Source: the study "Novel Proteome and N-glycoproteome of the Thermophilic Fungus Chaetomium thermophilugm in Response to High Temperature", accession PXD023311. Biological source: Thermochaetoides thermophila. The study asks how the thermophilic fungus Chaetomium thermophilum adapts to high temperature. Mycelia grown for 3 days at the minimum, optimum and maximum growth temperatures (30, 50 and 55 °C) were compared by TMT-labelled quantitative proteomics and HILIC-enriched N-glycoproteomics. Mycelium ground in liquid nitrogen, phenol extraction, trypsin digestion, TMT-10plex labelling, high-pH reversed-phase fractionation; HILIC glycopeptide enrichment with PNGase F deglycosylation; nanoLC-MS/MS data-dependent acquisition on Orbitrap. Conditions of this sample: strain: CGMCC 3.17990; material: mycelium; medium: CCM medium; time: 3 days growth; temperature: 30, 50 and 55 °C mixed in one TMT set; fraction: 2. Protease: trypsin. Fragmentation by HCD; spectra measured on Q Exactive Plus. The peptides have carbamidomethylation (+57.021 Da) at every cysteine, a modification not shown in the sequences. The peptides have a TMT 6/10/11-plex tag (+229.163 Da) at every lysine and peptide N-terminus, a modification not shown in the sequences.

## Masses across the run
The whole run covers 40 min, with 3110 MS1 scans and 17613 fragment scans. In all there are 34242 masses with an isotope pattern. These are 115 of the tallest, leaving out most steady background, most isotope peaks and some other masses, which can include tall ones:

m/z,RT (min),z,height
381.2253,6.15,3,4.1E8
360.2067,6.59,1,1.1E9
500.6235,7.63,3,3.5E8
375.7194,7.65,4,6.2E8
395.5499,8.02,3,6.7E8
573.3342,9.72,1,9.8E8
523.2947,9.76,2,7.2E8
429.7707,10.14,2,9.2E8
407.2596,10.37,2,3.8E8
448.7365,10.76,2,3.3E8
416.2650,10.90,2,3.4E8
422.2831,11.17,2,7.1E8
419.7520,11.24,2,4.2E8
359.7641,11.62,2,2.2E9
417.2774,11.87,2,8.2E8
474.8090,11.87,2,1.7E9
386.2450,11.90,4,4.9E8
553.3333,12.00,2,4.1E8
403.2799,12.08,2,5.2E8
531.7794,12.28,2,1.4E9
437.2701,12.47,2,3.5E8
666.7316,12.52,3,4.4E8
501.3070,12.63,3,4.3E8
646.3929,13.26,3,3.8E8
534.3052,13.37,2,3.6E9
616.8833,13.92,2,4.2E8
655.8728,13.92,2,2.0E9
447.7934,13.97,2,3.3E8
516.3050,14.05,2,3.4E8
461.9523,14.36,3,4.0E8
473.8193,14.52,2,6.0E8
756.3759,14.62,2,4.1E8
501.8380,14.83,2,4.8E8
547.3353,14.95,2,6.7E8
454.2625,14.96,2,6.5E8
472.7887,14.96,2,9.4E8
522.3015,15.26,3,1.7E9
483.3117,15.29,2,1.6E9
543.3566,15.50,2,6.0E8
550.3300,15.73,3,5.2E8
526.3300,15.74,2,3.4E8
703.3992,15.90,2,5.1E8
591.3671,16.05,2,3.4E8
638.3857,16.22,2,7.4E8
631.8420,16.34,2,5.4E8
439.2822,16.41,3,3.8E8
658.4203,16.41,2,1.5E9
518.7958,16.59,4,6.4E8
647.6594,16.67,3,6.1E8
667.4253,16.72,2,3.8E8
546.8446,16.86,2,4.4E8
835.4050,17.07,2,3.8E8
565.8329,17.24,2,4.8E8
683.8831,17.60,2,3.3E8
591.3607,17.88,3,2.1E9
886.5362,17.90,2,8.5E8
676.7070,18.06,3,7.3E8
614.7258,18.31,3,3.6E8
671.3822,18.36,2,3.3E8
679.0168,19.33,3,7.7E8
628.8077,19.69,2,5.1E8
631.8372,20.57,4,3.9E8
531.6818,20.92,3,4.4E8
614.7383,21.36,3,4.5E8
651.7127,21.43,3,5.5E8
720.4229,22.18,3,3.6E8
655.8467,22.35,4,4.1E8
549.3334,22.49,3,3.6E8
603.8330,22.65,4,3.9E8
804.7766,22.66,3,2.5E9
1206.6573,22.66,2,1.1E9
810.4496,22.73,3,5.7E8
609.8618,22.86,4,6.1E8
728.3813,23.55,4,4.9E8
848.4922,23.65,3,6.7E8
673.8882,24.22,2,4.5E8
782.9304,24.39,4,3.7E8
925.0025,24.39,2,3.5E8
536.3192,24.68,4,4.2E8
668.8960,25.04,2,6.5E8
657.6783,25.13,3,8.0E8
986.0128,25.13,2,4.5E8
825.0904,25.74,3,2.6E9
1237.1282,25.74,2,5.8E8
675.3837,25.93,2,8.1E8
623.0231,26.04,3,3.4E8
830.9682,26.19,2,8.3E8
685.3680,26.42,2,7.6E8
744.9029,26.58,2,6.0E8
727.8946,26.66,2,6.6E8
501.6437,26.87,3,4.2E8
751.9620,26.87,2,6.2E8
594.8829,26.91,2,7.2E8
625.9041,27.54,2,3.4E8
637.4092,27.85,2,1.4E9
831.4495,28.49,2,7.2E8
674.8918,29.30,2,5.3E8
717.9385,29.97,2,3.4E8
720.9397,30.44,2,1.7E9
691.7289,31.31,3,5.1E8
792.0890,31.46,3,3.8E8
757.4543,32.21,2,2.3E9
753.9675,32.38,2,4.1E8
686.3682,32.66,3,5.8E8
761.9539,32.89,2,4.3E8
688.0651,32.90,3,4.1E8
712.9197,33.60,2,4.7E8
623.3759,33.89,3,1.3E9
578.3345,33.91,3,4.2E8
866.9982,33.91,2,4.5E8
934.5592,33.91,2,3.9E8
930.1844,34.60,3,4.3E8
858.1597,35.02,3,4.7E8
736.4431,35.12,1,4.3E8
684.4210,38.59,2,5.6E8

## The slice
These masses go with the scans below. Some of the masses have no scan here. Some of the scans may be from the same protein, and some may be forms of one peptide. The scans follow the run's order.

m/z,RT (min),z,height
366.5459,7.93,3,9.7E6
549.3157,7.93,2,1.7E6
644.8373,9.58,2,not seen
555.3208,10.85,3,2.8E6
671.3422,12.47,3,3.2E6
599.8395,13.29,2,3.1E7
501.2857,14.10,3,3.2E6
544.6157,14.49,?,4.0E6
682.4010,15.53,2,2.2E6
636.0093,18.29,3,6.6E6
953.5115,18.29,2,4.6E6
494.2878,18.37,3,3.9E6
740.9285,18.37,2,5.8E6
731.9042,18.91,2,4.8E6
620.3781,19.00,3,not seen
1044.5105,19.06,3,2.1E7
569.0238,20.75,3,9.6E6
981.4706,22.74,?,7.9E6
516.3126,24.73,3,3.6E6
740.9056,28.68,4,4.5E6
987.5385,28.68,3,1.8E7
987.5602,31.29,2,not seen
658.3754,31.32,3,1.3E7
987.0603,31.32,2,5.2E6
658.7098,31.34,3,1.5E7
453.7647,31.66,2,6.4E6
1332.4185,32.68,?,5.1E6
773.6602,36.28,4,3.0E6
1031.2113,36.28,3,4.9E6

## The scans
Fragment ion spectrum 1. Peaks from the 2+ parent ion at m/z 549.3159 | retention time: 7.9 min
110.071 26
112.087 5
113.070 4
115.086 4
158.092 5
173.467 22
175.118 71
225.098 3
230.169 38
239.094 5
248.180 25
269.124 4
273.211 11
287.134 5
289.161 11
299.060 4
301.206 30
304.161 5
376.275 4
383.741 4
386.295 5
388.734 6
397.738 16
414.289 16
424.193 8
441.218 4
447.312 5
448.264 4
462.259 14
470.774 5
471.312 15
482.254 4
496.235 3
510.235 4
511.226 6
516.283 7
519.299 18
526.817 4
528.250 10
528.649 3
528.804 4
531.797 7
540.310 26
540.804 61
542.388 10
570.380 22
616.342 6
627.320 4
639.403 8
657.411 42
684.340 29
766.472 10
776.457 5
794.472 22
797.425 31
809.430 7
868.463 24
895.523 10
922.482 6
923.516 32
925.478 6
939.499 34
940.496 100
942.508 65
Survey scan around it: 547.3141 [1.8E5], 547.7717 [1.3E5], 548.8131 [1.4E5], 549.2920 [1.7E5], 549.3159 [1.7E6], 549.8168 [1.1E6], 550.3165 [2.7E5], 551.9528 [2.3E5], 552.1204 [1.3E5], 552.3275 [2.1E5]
Ion assignments: y1 +R = 175.12 | y2 +E = 304.16 | y3 +H = 441.22 | y4 +S = 528.25 | y5 +V = 627.32 | y6 +G = 684.34 | y7 +L = 797.43 | b1 +A = 301.21 | b2 +L = 414.29 | b3 +G = 471.31 | b4 +V = 570.38 | b5 +S = 657.41 | b6 +H = 794.47 | b6^2 = 397.74 | b7 +E = 923.52 | b7^2 = 462.26 | y1-NH3 = 158.09 | y2-NH3 = 287.13 | y3-NH3 = 424.19 | y4-NH3 = 511.23 | b5-H2O = 639.40 | b6-H2O = 776.46 | b6-H2O^2 = 388.73 | a1 = 273.21 | a2 = 386.30 | a4 = 542.39 | a6 = 766.47 | a7 = 895.52 | p-H2O^2 = 540.31 | p-NH3^2 = 540.80 | internal SH = 225.10 | imm. H = 110.07 | imm. R-NH3 = 112.09 | tag ion = 230.17
Best hit: ALGVSHER
ID confidence: 0.99
Runners-up: n/a

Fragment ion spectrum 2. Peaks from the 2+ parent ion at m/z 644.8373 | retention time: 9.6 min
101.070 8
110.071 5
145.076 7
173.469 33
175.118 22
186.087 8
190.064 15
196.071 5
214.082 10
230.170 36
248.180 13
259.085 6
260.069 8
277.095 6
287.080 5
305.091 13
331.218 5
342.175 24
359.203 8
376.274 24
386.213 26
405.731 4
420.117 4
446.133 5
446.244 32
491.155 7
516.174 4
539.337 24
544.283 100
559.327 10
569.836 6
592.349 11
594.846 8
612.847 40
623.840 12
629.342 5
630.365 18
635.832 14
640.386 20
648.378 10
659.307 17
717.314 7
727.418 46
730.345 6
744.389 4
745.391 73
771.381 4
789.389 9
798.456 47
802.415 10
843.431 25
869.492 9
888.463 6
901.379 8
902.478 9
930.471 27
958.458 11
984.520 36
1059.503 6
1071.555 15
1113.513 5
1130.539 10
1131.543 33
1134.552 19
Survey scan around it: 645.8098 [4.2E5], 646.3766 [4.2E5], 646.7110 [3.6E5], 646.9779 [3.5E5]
Ion assignments: y1 +R = 175.12 | y3 +PS = 359.20 | y5 +GQ = 544.28 | y6 +N(+0.98) = 659.31 | y7 +A = 730.35 | y8 +L = 843.43 | y9 +D = 958.46 | b1 +T = 331.22 | b2 +D = 446.24 | b3 +L = 559.33 | b4 +A = 630.37 | b5 +N(+0.98) = 745.39 | b6 +G = 802.42 | b7 +Q = 930.47 | y3-NH3 = 342.18 | a7 = 902.48 | p-H2O^2 = 635.83 | imm. Q = 101.07 | tag ion = 230.17
Best hit: TDLAN(+0.98)GQPSR
ID confidence: 0.99
Runners-up: n/a

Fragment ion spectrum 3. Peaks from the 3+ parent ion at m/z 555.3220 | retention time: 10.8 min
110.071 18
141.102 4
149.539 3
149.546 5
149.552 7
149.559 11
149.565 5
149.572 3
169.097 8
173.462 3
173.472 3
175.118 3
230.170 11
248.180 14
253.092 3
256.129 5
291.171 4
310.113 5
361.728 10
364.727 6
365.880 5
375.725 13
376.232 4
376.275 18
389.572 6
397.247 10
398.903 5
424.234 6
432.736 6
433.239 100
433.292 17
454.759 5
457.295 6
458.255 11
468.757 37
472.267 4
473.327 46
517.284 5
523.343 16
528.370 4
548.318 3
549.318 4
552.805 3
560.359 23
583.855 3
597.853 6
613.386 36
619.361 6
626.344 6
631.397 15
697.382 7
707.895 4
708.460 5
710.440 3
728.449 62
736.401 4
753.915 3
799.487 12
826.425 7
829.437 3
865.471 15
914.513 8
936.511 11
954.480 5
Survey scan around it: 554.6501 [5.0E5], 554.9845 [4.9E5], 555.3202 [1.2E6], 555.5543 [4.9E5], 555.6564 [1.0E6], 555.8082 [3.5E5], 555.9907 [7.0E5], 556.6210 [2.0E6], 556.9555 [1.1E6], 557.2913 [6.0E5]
Ion assignments: y1 +K = 376.28 | y2 +P = 473.33 | y3 +S = 560.36 | y4 +A = 631.40 | y5 +P = 728.45 | y5^2 = 364.73 | y6 +A = 799.49 | y7 +D = 914.51 | b3 +AVG = 457.30 | b5 +VG = 613.39 | b6^2 +H = 375.73 | b7 +D = 865.47 | b7^2 = 433.24 | b8 +A = 936.51 | b8^2 = 468.76 | b9^2 +P = 517.28 | b10^2 +A = 552.81 | y5-H2O = 710.44 | b7-H2O^2 = 424.23 | p-H2O^3 = 549.32 | internal AP-CO = 141.10 | internal AP = 169.10 | internal HD = 253.09 | internal PAS = 256.13 | internal GHD = 310.11 | imm. H = 110.07 | tag ion = 230.17
Best hit: AVGVGHDAPASPK
ID confidence: 0.99
Runners-up: n/a

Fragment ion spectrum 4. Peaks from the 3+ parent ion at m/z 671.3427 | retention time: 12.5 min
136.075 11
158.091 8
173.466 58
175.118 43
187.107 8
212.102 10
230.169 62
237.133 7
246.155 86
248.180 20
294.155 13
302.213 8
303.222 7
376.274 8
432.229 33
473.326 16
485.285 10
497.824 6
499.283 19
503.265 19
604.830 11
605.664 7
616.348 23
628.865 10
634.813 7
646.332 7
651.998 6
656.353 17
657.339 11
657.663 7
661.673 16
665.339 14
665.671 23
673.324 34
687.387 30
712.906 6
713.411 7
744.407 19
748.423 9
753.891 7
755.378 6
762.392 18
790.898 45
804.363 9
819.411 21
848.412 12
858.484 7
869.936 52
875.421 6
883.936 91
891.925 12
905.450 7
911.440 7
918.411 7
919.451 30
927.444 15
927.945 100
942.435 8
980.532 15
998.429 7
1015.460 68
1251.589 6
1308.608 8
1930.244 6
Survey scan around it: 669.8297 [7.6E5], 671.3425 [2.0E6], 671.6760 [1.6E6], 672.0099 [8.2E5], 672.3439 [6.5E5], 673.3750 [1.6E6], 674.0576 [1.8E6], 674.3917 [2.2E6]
Ion assignments: y1 +R = 175.12 | y2 +A = 246.16 | y6 = 673.32 | y7 +M = 804.36 | y8 +N = 918.41 | y9 +P = 1015.46 | y11^2 +PR = 634.81 | y14^2 +LAG = 755.38 | y15^2 +A = 790.90 | y16^2 +D = 848.41 | b2 +SD = 432.23 | b3 +A = 503.27 | b4 +L = 616.35 | b5 +A = 687.39 | b6 +G = 744.41 | b8^2 +PR = 499.28 | b10^2 +PN = 604.83 | b13^2 +MPS = 762.39 | b14^2 +N = 819.41 | b15^2 +E = 883.94 | b16^2 +A = 919.45 | y1-NH3 = 158.09 | y9-NH3 = 998.43 | y11-NH3 = 1251.59 | y12-NH3 = 1308.61 | b8-NH3 = 980.53 | b15-NH3^2 = 875.42 | p-H2O^3 = 665.34 | p-NH3^3 = 665.67 | internal PN = 212.10 | tag ion = 230.17
Best hit: SDALAGPRPNMPSNEAR
ID confidence: 0.99
Runners-up: n/a

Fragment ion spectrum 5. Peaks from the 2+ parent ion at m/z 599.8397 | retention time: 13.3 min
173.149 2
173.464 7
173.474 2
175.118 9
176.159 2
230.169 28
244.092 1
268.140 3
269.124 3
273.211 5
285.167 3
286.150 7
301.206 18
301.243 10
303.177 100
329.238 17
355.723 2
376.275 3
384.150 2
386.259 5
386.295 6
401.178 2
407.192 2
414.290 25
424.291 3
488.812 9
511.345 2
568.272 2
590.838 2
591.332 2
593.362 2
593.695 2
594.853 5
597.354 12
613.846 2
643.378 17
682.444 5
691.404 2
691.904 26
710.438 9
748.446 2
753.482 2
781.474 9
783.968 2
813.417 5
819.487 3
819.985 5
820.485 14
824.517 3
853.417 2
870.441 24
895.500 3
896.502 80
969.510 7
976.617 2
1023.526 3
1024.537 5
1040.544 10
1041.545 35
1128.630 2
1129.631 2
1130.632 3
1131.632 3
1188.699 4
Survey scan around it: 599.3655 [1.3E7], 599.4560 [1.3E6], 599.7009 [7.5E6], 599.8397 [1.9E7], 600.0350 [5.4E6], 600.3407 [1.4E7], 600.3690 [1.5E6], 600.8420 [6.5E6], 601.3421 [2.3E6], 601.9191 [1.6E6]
Ion assignments: y1 +R = 175.12 | y2 +Q = 303.18 | y7 = 813.42 | y8 +G = 870.44 | b1 +V = 329.24 | b2 +G = 386.26 | b4 +PN = 597.35 | b5 +L = 710.44 | b6 +A = 781.47 | b7 +D = 896.50 | y2-H2O = 285.17 | y2-NH3 = 286.15 | y3-NH3 = 401.18 | y8-NH3 = 853.42 | a1 = 301.24 | a5 = 682.44 | a6 = 753.48 | p-H2O^2 = 590.84 | internal DQ = 244.09 | internal GPN = 269.12 | tag ion = 230.17
Best hit: VGPNLADQR
ID confidence: 0.99
Runners-up: n/a

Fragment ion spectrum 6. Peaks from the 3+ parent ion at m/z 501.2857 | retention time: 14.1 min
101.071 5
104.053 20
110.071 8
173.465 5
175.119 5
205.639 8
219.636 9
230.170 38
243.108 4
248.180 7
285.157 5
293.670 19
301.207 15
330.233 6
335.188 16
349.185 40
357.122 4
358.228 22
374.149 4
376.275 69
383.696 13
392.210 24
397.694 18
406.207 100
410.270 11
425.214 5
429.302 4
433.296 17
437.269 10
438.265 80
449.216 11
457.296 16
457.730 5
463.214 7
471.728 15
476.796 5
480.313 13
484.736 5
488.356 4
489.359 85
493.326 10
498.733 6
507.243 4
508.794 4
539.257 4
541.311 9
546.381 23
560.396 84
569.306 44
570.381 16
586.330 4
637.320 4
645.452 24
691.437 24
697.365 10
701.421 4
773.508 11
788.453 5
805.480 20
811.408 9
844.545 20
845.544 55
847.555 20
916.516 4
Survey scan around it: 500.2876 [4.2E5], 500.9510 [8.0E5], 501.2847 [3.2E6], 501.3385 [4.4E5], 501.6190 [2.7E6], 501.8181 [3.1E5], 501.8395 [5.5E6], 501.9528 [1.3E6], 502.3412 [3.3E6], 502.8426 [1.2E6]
Ion assignments: y1 +K = 376.28 | y2 +L = 489.36 | y3 +A = 560.40 | y4 +M = 691.44 | y5 +N = 805.48 | b1 +A = 301.21 | b2 +H = 438.27 | b2^2 = 219.64 | b3 +M = 569.31 | b3^2 = 285.16 | b4 +Q = 697.37 | b4^2 = 349.19 | b5 +N = 811.41 | b5^2 = 406.21 | b6^2 +M = 471.73 | b7^2 +A = 507.24 | y5-NH3 = 788.45 | y6-NH3 = 916.52 | b5-NH3^2 = 397.69 | b6-NH3^2 = 463.21 | b7-NH3^2 = 498.73 | a2 = 410.27 | a3 = 541.31 | internal QN = 243.11 | internal MQN = 374.15 | imm. Q = 101.07 | imm. M = 104.05 | imm. H = 110.07 | tag ion = 230.17
Best hit: AHMQNMALK
ID confidence: 0.99
Runners-up: n/a

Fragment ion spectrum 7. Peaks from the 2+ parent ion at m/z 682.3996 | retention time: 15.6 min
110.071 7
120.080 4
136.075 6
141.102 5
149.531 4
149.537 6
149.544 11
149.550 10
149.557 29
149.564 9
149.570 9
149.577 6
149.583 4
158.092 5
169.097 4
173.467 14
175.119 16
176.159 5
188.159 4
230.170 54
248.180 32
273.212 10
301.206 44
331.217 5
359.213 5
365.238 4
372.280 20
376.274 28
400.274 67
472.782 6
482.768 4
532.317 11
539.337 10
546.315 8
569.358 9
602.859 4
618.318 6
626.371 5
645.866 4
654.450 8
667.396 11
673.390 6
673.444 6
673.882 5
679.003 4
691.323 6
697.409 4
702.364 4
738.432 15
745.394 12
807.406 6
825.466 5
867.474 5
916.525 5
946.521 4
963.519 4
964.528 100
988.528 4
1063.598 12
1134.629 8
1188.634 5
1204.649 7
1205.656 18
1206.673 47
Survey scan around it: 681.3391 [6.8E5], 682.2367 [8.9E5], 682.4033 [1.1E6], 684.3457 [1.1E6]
Ion assignments: y1 +K = 376.27 | y2 +Y = 539.34 | y4 +GA = 667.40 | y5 +A = 738.43 | y6 +E = 867.47 | y7 +P = 964.53 | y7^2 = 482.77 | y8 +V = 1063.60 | b1 +A = 301.21 | b2 +V = 400.27 | b4 +PE = 626.37 | b5 +A = 697.41 | b7 +GA = 825.47 | b8 +Y = 988.53 | y7-H2O = 946.52 | a1 = 273.21 | a2 = 372.28 | p-H2O^2 = 673.39 | p-NH3^2 = 673.88 | imm. Y = 136.08 | tag ion = 230.17
Best hit: AVPEAGAYK
ID confidence: 0.99
Runners-up: n/a

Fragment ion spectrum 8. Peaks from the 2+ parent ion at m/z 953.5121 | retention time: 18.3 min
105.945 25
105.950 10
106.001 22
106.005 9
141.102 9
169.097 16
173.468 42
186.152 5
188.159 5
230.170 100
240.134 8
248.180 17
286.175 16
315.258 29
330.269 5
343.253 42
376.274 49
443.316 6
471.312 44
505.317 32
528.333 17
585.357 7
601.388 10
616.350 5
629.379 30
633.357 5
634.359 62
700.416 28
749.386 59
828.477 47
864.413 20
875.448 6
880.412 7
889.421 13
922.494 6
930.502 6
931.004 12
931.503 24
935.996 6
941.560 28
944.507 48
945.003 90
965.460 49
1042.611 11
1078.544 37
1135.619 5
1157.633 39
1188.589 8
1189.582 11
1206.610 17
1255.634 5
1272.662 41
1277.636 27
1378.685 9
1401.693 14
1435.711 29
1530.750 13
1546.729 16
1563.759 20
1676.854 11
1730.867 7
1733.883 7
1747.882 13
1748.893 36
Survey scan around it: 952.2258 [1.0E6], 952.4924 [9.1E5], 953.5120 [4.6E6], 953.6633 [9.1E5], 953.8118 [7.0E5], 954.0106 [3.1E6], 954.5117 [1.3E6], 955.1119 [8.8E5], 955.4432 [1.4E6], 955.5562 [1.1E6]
Ion assignments: y1 +K = 376.27 | y2 +E = 505.32 | y3 +E = 634.36 | y4 +D = 749.39 | y5 +D = 864.41 | y6 +T = 965.46 | y7 +L = 1078.54 | y8 +Q = 1206.61 | y9 +A = 1277.64 | y10 +T = 1378.69 | y11 +G = 1435.71 | y12 +Q = 1563.76 | b1 +L = 343.25 | b2 +Q = 471.31 | b3 +G = 528.33 | b4 +T = 629.38 | b5 +A = 700.42 | b6 +Q = 828.48 | b7 +L = 941.56 | b8 +T = 1042.61 | b9 +D = 1157.63 | b10 +D = 1272.66 | b11 +E = 1401.69 | b12 +E = 1530.75 | y3-H2O = 616.35 | y8-H2O = 1188.59 | y8-NH3 = 1189.58 | y12-NH3 = 1546.73 | b10-NH3 = 1255.63 | a1 = 315.26 | a2 = 443.32 | a4 = 601.39 | p-H2O^2 = 944.51 | p-NH3^2 = 945.00 | tag ion = 230.17
Best hit: LQGTAQLTDDEEK
ID confidence: 0.99
Runners-up: n/a

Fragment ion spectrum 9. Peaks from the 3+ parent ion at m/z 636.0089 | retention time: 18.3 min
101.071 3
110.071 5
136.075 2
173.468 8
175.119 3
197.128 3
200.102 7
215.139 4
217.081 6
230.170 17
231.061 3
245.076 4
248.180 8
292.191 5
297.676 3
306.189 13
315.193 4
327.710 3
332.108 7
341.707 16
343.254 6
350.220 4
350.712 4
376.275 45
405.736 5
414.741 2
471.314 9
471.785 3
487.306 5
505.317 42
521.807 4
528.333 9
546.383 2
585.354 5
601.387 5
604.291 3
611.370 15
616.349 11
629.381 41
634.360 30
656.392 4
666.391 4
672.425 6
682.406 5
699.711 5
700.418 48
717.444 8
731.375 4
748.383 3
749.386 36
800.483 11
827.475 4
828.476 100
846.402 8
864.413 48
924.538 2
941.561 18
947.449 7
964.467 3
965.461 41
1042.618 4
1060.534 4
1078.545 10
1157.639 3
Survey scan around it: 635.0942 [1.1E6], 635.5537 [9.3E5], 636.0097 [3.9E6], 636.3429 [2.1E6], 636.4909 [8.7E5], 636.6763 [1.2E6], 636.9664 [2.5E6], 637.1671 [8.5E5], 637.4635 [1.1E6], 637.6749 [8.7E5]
Same neutral mass as scan 8, in a different charge state and at about the same time. Recurring here: that scan's b9, y1, y2, y3, y4, y5, y6 and y7.
Ion assignments: y1 +K = 376.28 | y2 +E = 505.32 | y3 +E = 634.36 | y4 +D = 749.39 | y5 +D = 864.41 | y6 +T = 965.46 | y7 +L = 1078.55 | b1 +L = 343.25 | b2 +Q = 471.31 | b3 +G = 528.33 | b4 +T = 629.38 | b5 +A = 700.42 | b6 +Q = 828.48 | b7 +L = 941.56 | b9 +TD = 1157.64 | y2-H2O = 487.31 | y3-H2O = 616.35 | y4-H2O = 731.38 | y5-H2O = 846.40 | y6-H2O = 947.45 | y7-H2O = 1060.53 | b4-H2O = 611.37 | b5-H2O = 682.41 | b7-NH3 = 924.54 | a4 = 601.39 | a5 = 672.43 | a6 = 800.48 | internal LT-H2O = 197.13 | internal AQ = 200.10 | internal LT = 215.14 | internal TD = 217.08 | internal DD = 231.06 | internal DE = 245.08 | internal TDD = 332.11 | imm. Q = 101.07 | tag ion = 230.17
Best hit: LQGTAQLTDDEEK
ID confidence: 0.99
Runners-up: n/a

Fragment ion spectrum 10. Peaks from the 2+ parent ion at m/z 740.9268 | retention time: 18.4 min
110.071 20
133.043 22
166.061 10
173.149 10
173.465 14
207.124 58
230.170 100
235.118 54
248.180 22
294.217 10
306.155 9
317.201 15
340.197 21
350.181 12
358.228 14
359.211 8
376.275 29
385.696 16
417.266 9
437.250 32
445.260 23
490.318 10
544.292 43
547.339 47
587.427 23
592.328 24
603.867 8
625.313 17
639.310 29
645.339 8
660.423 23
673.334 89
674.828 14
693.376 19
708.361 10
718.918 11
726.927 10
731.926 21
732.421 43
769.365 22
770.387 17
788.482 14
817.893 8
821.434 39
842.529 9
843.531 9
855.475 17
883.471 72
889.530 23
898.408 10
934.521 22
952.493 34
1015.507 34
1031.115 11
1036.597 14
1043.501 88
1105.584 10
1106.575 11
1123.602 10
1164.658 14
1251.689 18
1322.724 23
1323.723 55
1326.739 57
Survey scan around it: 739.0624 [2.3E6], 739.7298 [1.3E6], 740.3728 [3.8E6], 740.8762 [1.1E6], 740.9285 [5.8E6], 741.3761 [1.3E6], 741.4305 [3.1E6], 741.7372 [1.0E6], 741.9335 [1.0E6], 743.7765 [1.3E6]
Ion assignments: y1 +K = 376.28 | y2 +N = 490.32 | y3 +G = 547.34 | y4 +I = 660.42 | y5 +Q = 788.48 | y6 +T = 889.53 | y7 +F = 1036.60 | y9 +GA = 1164.66 | b1 +S = 317.20 | b3 +GA = 445.26 | b4 +F = 592.33 | b5 +T = 693.38 | b6 +Q = 821.43 | b7 +I = 934.52 | b9 +GN = 1105.58 | a3 = 417.27 | p-H2O^2 = 731.93 | p-NH3^2 = 732.42 | tag ion = 230.17
Best hit: SGAFTQIGNK
ID confidence: 0.99
Runners-up: n/a

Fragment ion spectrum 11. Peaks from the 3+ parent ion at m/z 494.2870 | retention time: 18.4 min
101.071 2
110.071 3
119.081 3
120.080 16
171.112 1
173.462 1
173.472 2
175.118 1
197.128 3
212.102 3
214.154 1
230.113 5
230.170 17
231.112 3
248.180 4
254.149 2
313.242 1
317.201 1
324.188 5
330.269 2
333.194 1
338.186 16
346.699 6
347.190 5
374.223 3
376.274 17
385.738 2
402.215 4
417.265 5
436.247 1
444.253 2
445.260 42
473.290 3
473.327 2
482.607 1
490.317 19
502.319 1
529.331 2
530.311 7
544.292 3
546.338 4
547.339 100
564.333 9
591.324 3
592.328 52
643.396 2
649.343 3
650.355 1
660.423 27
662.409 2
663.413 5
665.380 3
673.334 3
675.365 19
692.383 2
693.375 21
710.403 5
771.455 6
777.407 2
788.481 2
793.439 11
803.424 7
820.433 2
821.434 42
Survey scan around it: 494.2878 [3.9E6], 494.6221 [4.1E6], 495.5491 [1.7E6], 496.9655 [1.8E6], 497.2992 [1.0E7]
Same neutral mass as scan 10, at another charge and at about the same time. Recurring here: that scan's b4, b5, b6, y1, y2, y3, y4 and y5.
Ion assignments: y1 +K = 376.27 | y2 +N = 490.32 | y3 +G = 547.34 | y4 +I = 660.42 | y5 +Q = 788.48 | b1 +S = 317.20 | b2 +G = 374.22 | b3 +A = 445.26 | b4 +F = 592.33 | b5 +T = 693.38 | b6 +Q = 821.43 | y2-NH3 = 473.29 | y3-H2O = 529.33 | y3-NH3 = 530.31 | y4-NH3 = 643.40 | y5-NH3 = 771.46 | b5-H2O = 675.37 | b6-H2O = 803.42 | a3 = 417.27 | a4 = 564.33 | a5 = 665.38 | a6 = 793.44 | internal IG = 171.11 | internal TQ-H2O = 212.10 | internal TQ = 230.11 | imm. Q = 101.07 | imm. F = 120.08 | tag ion = 230.17
Best hit: SGAFTQIGNK
ID confidence: 0.99
Runners-up: n/a

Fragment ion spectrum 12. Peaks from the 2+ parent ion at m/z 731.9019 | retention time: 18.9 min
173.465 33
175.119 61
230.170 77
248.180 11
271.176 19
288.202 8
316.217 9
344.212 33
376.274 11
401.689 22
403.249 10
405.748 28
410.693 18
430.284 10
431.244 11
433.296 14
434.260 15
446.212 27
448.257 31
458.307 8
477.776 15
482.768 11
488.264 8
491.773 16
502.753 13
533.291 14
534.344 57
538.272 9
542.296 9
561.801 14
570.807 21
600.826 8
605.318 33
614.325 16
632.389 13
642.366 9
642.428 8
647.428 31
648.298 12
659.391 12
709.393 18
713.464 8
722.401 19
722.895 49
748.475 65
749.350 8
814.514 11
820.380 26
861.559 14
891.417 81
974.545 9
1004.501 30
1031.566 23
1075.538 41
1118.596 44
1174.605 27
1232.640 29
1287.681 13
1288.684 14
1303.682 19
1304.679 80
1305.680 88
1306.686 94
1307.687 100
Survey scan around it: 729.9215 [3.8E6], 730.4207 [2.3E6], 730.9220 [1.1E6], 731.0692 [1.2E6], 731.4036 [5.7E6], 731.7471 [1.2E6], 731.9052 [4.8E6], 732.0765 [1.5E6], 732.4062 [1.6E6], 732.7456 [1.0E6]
Ion assignments: y1 +R = 175.12 | y2 +L = 288.20 | y4 +AV = 458.31 | y6 +AI = 642.43 | y7 +A = 713.46 | y8 +T = 814.51 | y9 +C = 974.55 | y10 +G = 1031.57 | y11 +S = 1118.60 | b1 +N = 344.21 | b2 +S = 431.24 | b3 +G = 488.26 | b4 +C = 648.30 | b5 +T = 749.35 | b6 +A = 820.38 | b7 +A = 891.42 | b8 +I = 1004.50 | b9 +A = 1075.54 | b10 +V = 1174.61 | b11 +L = 1287.68 | y2-NH3 = 271.18 | a1 = 316.22 | a2 = 403.25 | p-H2O^2 = 722.40 | p-NH3^2 = 722.90 | tag ion = 230.17 | b11 isotope = 1288.68
Best hit: NSGCTAAIAVLR picked at isotope +1
ID confidence: 0.90
Runners-up: n/a

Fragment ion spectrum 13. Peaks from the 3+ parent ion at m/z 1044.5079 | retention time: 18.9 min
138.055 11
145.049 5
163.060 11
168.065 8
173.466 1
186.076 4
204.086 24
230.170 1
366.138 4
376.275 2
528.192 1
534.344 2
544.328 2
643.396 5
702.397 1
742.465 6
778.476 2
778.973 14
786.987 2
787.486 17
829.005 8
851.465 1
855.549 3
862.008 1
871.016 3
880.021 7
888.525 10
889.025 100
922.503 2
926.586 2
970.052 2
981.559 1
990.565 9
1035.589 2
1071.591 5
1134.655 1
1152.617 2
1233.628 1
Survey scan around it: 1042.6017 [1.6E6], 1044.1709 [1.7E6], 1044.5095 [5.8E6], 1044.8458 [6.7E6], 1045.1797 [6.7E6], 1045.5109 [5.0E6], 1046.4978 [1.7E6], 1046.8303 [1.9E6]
Ion assignments: no ion series assigned
Best hit: no confident match

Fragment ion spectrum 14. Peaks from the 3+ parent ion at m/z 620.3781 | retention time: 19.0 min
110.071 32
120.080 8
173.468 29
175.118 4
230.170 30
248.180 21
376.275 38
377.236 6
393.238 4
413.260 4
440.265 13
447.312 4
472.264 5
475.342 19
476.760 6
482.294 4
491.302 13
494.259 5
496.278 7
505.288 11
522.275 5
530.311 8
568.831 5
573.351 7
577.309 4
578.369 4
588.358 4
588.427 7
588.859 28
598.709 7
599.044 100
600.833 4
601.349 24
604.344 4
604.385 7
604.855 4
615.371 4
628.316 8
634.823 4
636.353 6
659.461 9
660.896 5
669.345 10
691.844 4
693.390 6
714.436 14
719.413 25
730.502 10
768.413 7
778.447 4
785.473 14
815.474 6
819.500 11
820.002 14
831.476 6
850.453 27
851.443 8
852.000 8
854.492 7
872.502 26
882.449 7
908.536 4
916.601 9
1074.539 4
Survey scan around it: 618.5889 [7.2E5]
Ion assignments: y1 +K = 376.28 | y2 +V = 475.34 | y3 +I = 588.43 | y4 +A = 659.46 | y5 +A = 730.50 | y7 +SV = 916.60 | b6^2 = 472.26 | b9^2 +SVA = 600.83 | b10^2 +A = 636.35 | p-CH4SO^3 = 599.04 | tag ion = 230.17
Best hit: VVRPM(+15.99)DSVAAIVK
ID confidence: 0.90
Runners-up: n/a

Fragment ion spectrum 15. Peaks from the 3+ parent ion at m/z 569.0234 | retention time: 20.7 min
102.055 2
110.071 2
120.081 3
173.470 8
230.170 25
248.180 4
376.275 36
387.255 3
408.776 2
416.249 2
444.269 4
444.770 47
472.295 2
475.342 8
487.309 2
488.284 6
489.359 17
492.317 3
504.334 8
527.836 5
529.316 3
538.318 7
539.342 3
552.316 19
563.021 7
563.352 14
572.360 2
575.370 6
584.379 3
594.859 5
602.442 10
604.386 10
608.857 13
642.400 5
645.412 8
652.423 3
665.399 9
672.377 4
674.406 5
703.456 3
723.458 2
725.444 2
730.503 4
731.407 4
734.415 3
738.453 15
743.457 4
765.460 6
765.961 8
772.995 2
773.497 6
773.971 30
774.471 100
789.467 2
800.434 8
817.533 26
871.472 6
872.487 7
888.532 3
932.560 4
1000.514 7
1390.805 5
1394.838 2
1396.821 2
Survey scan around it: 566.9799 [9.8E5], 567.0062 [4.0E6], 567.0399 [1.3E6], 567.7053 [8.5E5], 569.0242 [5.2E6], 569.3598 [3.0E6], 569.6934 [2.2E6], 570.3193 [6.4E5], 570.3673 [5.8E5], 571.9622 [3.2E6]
Ion assignments: y1 +K = 376.28 | y2 +L = 489.36 | y3 +I = 602.44 | y4 +Q = 730.50 | y5 +S = 817.53 | y6 +D = 932.56 | y7^2 +K = 645.41 | b1 +W = 416.25 | b2^2 +K = 387.26 | b3 +D = 888.53 | b3^2 = 444.77 | b4^2 +S = 488.28 | b5^2 +Q = 552.32 | b6^2 +I = 608.86 | b7^2 +L = 665.40 | p-H2O^3 = 563.02 | p-NH3^3 = 563.35 | tag ion = 230.17
Best hit: WKDSQILK
ID confidence: 0.99
Runners-up: n/a
Another precursor seems to contribute: LEGLTEEEAQK/3 at m/z 568.98, with b2 = 472.30 | y2 = 504.33 | b3 = 529.32 | y3 = 575.37 | b4 = 642.40 | b6 = 872.49

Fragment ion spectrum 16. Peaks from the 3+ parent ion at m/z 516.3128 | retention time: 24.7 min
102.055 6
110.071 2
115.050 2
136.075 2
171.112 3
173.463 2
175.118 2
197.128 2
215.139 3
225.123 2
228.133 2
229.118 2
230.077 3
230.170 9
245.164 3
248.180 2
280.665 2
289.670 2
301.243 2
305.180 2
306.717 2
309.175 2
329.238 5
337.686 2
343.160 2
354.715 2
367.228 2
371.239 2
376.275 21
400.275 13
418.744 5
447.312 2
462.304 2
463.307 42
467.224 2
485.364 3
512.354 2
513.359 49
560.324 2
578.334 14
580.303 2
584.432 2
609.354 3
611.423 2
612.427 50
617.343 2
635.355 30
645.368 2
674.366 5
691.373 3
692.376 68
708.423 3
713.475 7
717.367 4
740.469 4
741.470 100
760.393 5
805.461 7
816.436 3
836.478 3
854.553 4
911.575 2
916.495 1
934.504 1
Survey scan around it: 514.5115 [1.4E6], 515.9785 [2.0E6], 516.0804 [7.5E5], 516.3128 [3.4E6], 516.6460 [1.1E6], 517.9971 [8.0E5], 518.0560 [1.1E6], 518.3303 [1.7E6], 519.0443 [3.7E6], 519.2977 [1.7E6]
Ion assignments: no ion series assigned
Best hit: unidentified

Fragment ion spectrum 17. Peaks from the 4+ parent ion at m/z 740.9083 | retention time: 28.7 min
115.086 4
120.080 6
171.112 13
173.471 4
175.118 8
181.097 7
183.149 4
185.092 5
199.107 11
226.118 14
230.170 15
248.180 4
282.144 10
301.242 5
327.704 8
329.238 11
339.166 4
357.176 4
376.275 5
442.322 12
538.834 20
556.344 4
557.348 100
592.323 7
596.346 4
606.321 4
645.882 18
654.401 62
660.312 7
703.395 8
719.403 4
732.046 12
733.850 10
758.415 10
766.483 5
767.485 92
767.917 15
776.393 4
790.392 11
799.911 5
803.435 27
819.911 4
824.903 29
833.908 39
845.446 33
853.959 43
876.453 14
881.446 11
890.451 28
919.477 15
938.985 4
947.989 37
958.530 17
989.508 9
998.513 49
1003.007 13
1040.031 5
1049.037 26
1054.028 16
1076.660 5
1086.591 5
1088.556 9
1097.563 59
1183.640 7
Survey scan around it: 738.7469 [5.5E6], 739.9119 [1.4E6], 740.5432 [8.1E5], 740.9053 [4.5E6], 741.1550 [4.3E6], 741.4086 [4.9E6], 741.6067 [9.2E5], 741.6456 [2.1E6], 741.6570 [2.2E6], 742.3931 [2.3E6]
Ion assignments: y1 +R = 175.12 | y5 = 606.32 | y6 +L = 719.40 | y7 +K = 1076.66 | y7^2 = 538.83 | y8^2 +D = 596.35 | y9^2 +V = 645.88 | y10^2 +D = 703.40 | y11^2 +E = 767.92 | y12^2 +A = 803.44 | y13^2 +T = 853.96 | y14^2 +M = 919.48 | y15^2 +G = 947.99 | y16^2 +T = 998.51 | y17^2 +T = 1049.04 | y18^2 +P = 1097.56 | y18^3 = 732.05 | b1 +V = 329.24 | b2 +L = 442.32 | b3 +D = 557.35 | b4 +P = 654.40 | b5 +I = 767.49 | y13-NH3^2 = 845.45 | y15-H2O^2 = 938.99 | y16-H2O^2 = 989.51 | y17-H2O^2 = 1040.03 | y18-H2O^2 = 1088.56 | a1 = 301.24 | internal PT-CO = 171.11 | internal PT-H2O = 181.10 | internal PT = 199.11 | internal PTTG = 357.18 | tag ion = 230.17
Best hit: VLDPIPTTGMTAEDVDKLTQTTR
ID confidence: 0.90
Runners-up: n/a

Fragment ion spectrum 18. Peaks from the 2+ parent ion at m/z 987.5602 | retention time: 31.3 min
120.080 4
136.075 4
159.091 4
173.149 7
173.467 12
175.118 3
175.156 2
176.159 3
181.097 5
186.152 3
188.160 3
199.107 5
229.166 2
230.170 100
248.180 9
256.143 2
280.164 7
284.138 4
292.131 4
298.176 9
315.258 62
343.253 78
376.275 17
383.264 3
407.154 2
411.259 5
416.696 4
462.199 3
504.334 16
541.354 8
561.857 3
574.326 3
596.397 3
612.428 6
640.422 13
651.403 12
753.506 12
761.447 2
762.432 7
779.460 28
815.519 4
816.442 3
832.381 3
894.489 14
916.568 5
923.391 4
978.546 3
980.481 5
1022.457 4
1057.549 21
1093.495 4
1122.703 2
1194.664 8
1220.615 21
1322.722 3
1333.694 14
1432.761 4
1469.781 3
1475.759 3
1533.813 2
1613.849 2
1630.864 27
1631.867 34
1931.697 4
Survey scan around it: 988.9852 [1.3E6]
Ion assignments: y1 +K = 376.28 | y2 +Q = 504.33 | y3 +F = 651.40 | y4 +Q = 779.46 | y5 +D = 894.49 | y6 +Y = 1057.55 | y7 +Y = 1220.62 | y8 +L = 1333.69 | y9 +V = 1432.76 | y10 +T = 1533.81 | y11 +P = 1630.86 | b1 +I = 343.25 | b3 +PT = 541.35 | b4 +V = 640.42 | b5 +L = 753.51 | b6 +Y = 916.57 | b8 +YD = 1194.66 | b9 +Q = 1322.72 | b10 +F = 1469.78 | y4-H2O = 761.45 | y4-NH3 = 762.43 | y11-NH3 = 1613.85 | a1 = 315.26 | a4 = 612.43 | p-NH3^2 = 978.55 | internal PT-H2O = 181.10 | internal PT = 199.11 | internal PTV-H2O = 280.16 | internal PTV = 298.18 | internal YDQ = 407.15 | internal PTVL = 411.26 | internal PTVLY = 574.33 | imm. F = 120.08 | imm. Y = 136.08 | tag ion = 230.17 | y11 isotope = 1631.87
Best hit: IPTVLYYDQFQK picked at isotope +1
ID confidence: 0.99
Runners-up: n/a

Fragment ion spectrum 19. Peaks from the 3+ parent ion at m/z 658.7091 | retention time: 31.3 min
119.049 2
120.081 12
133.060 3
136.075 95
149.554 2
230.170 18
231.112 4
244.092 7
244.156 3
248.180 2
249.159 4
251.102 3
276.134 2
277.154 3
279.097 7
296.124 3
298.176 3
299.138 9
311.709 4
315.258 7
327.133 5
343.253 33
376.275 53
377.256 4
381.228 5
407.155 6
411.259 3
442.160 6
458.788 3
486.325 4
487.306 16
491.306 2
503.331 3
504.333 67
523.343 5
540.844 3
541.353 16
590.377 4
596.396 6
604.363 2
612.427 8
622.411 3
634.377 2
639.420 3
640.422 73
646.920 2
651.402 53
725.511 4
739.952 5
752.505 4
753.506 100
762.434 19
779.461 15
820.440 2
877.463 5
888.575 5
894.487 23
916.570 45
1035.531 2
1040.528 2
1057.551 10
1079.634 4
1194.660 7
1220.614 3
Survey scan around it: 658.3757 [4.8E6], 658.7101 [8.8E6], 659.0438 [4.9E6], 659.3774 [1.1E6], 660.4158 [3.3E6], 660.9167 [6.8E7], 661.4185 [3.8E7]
Ion assignments: y1 +K = 376.28 | y2 +Q = 504.33 | y3 +F = 651.40 | y4 +Q = 779.46 | y5 +D = 894.49 | y6 +Y = 1057.55 | y7 +Y = 1220.61 | b1 +I = 343.25 | b3 +PT = 541.35 | b4 +V = 640.42 | b5 +L = 753.51 | b6 +Y = 916.57 | b7 +Y = 1079.63 | b8 +D = 1194.66 | y2-H2O = 486.33 | y2-NH3 = 487.31 | y2-NH3^2 = 244.16 | y3-NH3 = 634.38 | y4-NH3 = 762.43 | y5-NH3 = 877.46 | y6-NH3 = 1040.53 | b3-H2O = 523.34 | b4-H2O = 622.41 | a1 = 315.26 | a4 = 612.43 | a5 = 725.51 | a6 = 888.58 | internal DQ = 244.09 | internal LY-CO = 249.16 | internal YD-CO = 251.10 | internal QF = 276.13 | internal LY = 277.15 | internal YD = 279.10 | internal PTV = 298.18 | internal YY-CO = 299.14 | internal YY = 327.13 | internal YDQ = 407.16 | internal PTVL = 411.26 | internal YYD = 442.16 | imm. F = 120.08 | imm. Y = 136.08 | tag ion = 230.17
Best hit: IPTVLYYDQFQK picked at isotope +1
ID confidence: 0.99
Runners-up: n/a

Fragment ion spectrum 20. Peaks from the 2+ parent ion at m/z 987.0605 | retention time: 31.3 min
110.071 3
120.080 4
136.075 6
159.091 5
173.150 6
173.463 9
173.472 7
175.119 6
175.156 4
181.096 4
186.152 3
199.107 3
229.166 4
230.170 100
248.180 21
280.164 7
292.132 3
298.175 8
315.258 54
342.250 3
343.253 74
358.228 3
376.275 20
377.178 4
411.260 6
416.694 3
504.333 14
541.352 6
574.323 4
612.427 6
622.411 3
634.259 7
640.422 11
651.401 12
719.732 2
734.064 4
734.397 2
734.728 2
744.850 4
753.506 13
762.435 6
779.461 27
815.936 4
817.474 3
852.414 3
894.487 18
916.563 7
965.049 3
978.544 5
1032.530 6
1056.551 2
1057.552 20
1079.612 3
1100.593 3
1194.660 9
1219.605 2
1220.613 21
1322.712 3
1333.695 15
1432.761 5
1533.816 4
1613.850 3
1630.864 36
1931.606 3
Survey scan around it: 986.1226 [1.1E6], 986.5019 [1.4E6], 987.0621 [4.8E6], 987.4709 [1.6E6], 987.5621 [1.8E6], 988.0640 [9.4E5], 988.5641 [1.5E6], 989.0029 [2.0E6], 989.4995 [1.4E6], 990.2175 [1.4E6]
Ion assignments: y1 +K = 376.28 | y2 +Q = 504.33 | y3 +F = 651.40 | y4 +Q = 779.46 | y5 +D = 894.49 | y6 +Y = 1057.55 | y7 +Y = 1220.61 | y8 +L = 1333.70 | y9 +V = 1432.76 | y10 +T = 1533.82 | y11 +P = 1630.86 | y11^2 = 815.94 | b1 +I = 343.25 | b3 +PT = 541.35 | b4 +V = 640.42 | b5 +L = 753.51 | b6 +Y = 916.56 | b8 +YD = 1194.66 | b9 +Q = 1322.71 | y4-NH3 = 762.44 | y11-NH3 = 1613.85 | b4-H2O = 622.41 | a1 = 315.26 | a4 = 612.43 | p-NH3^2 = 978.54 | internal PT-H2O = 181.10 | internal PT = 199.11 | internal PTV-H2O = 280.16 | internal PTV = 298.18 | internal PTVL = 411.26 | internal PTVLY = 574.32 | imm. F = 120.08 | imm. Y = 136.08 | tag ion = 230.17
Best hit: IPTVLYYDQFQK
ID confidence: 0.99
Runners-up: n/a

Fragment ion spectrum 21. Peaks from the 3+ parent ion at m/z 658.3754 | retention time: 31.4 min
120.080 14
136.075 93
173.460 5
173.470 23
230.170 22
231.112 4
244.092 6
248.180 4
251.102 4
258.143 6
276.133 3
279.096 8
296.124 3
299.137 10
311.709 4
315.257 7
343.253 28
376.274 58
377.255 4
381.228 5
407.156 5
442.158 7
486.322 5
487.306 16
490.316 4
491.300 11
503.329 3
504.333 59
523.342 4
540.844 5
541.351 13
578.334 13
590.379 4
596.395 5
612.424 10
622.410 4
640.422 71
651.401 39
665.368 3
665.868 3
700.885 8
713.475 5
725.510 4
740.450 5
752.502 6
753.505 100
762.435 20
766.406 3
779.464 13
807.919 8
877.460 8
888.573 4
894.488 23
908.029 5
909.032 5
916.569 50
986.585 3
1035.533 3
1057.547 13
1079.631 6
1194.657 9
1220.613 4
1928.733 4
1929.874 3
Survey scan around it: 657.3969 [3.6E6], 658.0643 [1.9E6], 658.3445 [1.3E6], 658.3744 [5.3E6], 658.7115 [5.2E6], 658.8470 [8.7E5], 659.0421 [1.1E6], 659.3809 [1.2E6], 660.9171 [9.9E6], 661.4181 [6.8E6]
Same neutral mass as scan 20, in a different charge state and at about the same time. Recurring here: that scan's b8, y1, y2, y3, y4, y5, y6 and y7.
Ion assignments: y1 +K = 376.27 | y2 +Q = 504.33 | y3 +F = 651.40 | y4 +Q = 779.46 | y5 +D = 894.49 | y6 +Y = 1057.55 | y7 +Y = 1220.61 | b1 +I = 343.25 | b3 +PT = 541.35 | b4 +V = 640.42 | b5 +L = 753.51 | b6 +Y = 916.57 | b7 +Y = 1079.63 | b8 +D = 1194.66 | y2-H2O = 486.32 | y2-NH3 = 487.31 | y4-NH3 = 762.44 | y5-NH3 = 877.46 | b3-H2O = 523.34 | b4-H2O = 622.41 | a1 = 315.26 | a4 = 612.42 | a5 = 725.51 | a6 = 888.57 | internal DQ = 244.09 | internal YD-CO = 251.10 | internal QF = 276.13 | internal YD = 279.10 | internal YDQ = 407.16 | internal YYD = 442.16 | imm. F = 120.08 | imm. Y = 136.08 | tag ion = 230.17
Best hit: IPTVLYYDQFQK
ID confidence: 0.99
Runners-up: n/a

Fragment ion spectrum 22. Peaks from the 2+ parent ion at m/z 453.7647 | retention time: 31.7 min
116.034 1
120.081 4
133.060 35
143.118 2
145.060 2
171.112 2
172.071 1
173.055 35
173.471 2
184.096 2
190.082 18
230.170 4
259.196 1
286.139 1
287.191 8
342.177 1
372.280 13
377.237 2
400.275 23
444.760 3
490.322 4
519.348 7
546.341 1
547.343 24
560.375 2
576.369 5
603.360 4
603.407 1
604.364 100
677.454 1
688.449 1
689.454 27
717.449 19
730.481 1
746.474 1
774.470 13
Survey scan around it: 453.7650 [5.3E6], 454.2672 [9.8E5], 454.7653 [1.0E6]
Ion assignments: y1 +N = 133.06 | y2 +G = 190.08 | b1 +G = 287.19 | b2 +L = 400.28 | b3 +F = 547.34 | b4 +G = 604.36 | b5 +L = 717.45 | b6 +G = 774.47 | y1-NH3 = 116.03 | y2-H2O = 172.07 | y2-NH3 = 173.06 | y3-NH3 = 286.14 | y4-H2O = 342.18 | a1 = 259.20 | a2 = 372.28 | a3 = 519.35 | a4 = 576.37 | a5 = 689.45 | a6 = 746.47 | p-H2O^2 = 444.76 | internal GL-CO = 143.12 | internal GL = 171.11 | imm. F = 120.08 | tag ion = 230.17
Best hit: GLFGLGN
ID confidence: 0.90
Runners-up: n/a

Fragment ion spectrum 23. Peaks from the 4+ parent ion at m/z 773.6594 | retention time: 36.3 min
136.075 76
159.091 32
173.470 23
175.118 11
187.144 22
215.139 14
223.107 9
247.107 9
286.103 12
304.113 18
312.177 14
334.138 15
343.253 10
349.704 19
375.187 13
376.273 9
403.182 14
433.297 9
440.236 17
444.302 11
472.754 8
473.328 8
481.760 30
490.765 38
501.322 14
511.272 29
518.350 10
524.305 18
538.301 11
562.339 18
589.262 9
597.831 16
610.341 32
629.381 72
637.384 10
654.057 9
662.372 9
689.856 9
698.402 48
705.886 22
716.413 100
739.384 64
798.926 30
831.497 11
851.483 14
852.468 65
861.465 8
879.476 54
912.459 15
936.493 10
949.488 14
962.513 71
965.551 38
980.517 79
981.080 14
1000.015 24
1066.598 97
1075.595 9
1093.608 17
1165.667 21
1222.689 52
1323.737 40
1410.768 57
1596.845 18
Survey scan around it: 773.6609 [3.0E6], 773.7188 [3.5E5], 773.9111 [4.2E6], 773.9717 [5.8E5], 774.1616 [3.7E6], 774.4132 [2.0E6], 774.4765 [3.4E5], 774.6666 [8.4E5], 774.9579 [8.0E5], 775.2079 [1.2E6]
Ion assignments: y1 +R = 175.12 | y2 +H = 312.18 | y3 +Q = 440.24 | y4 +A = 511.27 | y5 +V = 610.34 | y6 +E = 739.38 | y7 +L = 852.47 | y8 +L = 965.55 | y9 +T = 1066.60 | y10 +V = 1165.67 | y11 +G = 1222.69 | y12 +T = 1323.74 | y12^2 = 662.37 | y13 +S = 1410.77 | y13^2 = 705.89 | y14 +W = 1596.85 | y14^2 = 798.93 | y17^2 +SDV = 949.49 | y18^2 +T = 1000.02 | b1 +I = 343.25 | b2 +T = 444.30 | b3 +G = 501.32 | b4 +Q = 629.38 | b5 +S = 716.41 | b6 +Y = 879.48 | b7 +T = 980.52 | b8 +I = 1093.61 | b5-H2O = 698.40 | b6-H2O = 861.47 | b7-H2O = 962.51 | b8-H2O = 1075.60 | a3 = 473.33 | a6 = 851.48 | internal TI-CO = 187.14 | internal TI = 215.14 | internal TSD-H2O = 286.10 | internal TSD = 304.11 | internal TSDV = 403.18 | imm. Y = 136.08 | imm. W = 159.09
Best hit: ITGQSYTITSDVWSTGVTLLEVAQHR
ID confidence: 0.99
Runners-up: n/a

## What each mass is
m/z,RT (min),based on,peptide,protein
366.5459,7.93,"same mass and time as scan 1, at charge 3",ALGVSHER,mevalonate kinase (G0SG90)
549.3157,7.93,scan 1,ALGVSHER,mevalonate kinase (G0SG90)
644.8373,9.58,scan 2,TDLAN(+0.98)GQPSR,mevalonate kinase (G0SG90)
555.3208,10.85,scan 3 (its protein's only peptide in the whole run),AVGVGHDAPASPK,Phosphatase 2C-like protein (G0S6L3) (rests on one peptide)
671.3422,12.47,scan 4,SDALAGPRPNMPSNEAR,mevalonate kinase (G0SG90)
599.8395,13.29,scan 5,VGPNLADQR,Gylcosyl hydrolase 115 C-terminal domain-containing protein (G0S2R7)
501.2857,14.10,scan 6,AHMQNMALK,COP9 signalosome complex subunit 1 (G0S5D1)
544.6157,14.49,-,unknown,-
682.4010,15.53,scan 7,AVPEAGAYK,Gylcosyl hydrolase 115 C-terminal domain-containing protein (G0S2R7)
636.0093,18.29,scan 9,LQGTAQLTDDEEK,COP9 signalosome complex subunit 1 (G0S5D1)
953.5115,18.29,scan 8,LQGTAQLTDDEEK,COP9 signalosome complex subunit 1 (G0S5D1)
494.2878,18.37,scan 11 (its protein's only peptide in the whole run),SGAFTQIGNK,Putative RNA splicing factor (G0S0H6) (rests on one peptide)
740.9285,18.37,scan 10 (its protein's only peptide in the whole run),SGAFTQIGNK,Putative RNA splicing factor (G0S0H6) (rests on one peptide)
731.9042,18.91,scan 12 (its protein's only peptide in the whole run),NSGCTAAIAVLR picked at isotope +1,Phosphatase 2C-like protein (G0S6L3) (rests on one peptide)
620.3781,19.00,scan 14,VVRPM(+15.99)DSVAAIVK,Uncharacterized protein (G0S1V7)
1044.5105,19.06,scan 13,unknown,-
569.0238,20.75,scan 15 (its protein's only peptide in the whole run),WKDSQILK,"Succinate dehydrogenase assembly factor 2, mitochondrial (G0SDI2) (rests on one peptide)"
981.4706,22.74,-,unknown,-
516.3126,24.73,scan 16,unknown,-
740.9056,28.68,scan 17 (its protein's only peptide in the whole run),VLDPIPTTGMTAEDVDKLTQTTR,1-acyl-sn-glycerol-3-phosphate acyltransferase (G0SHJ0) (rests on one peptide)
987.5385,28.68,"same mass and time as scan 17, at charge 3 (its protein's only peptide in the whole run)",VLDPIPTTGMTAEDVDKLTQTTR,1-acyl-sn-glycerol-3-phosphate acyltransferase (G0SHJ0) (rests on one peptide)
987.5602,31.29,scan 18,IPTVLYYDQFQK picked at isotope +1,Uncharacterized protein (G0S1V7)
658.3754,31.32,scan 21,IPTVLYYDQFQK,Uncharacterized protein (G0S1V7)
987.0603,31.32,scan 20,IPTVLYYDQFQK,Uncharacterized protein (G0S1V7)
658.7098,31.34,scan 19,IPTVLYYDQFQK picked at isotope +1,Uncharacterized protein (G0S1V7)
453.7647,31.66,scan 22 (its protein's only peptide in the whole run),GLFGLGN,Proline dehydrogenase (G0SI62) (rests on one peptide)
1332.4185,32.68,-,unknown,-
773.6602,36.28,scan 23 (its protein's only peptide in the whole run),ITGQSYTITSDVWSTGVTLLEVAQHR,Protein kinase domain-containing protein (G0SHN5) (rests on one peptide)
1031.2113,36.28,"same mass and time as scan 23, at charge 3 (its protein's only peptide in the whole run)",ITGQSYTITSDVWSTGVTLLEVAQHR,Protein kinase domain-containing protein (G0SHN5) (rests on one peptide)

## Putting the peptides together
- Scans 1, 2 and 4: 3 peptides of mevalonate kinase (CTHT_0065480, G0SG90, Chaetomium thermophilum). These scans cover residues 118-127, 326-342 and 542-549 of its 672 residues.
- Scans 3 and 12: 2 peptides of Phosphatase 2C-like protein (CTHT_0026620, G0S6L3, Chaetomium thermophilum). These scans cover residues 241-252 and 459-471 of its 573 residues.
- Scans 5 and 7: 2 peptides of Gylcosyl hydrolase 115 C-terminal domain-containing protein (CTHT_0018210, G0S2R7, Chaetomium thermophilum). These scans cover residues 785-793 and 1001-1009 of its 1073 residues.
- Scans 6, 8 and 9: 2 peptides of COP9 signalosome complex subunit 1 (CTHT_0024380, G0S5D1, Chaetomium thermophilum). These scans cover residues 193-205 and 396-404 of its 458 residues.
- Scans 14, 18, 19, 20 and 21: 2 peptides of Uncharacterized protein (CTHT_0014990, G0S1V7, Chaetomium thermophilum). These scans cover residues 251-262 and 591-603 of its 773 residues.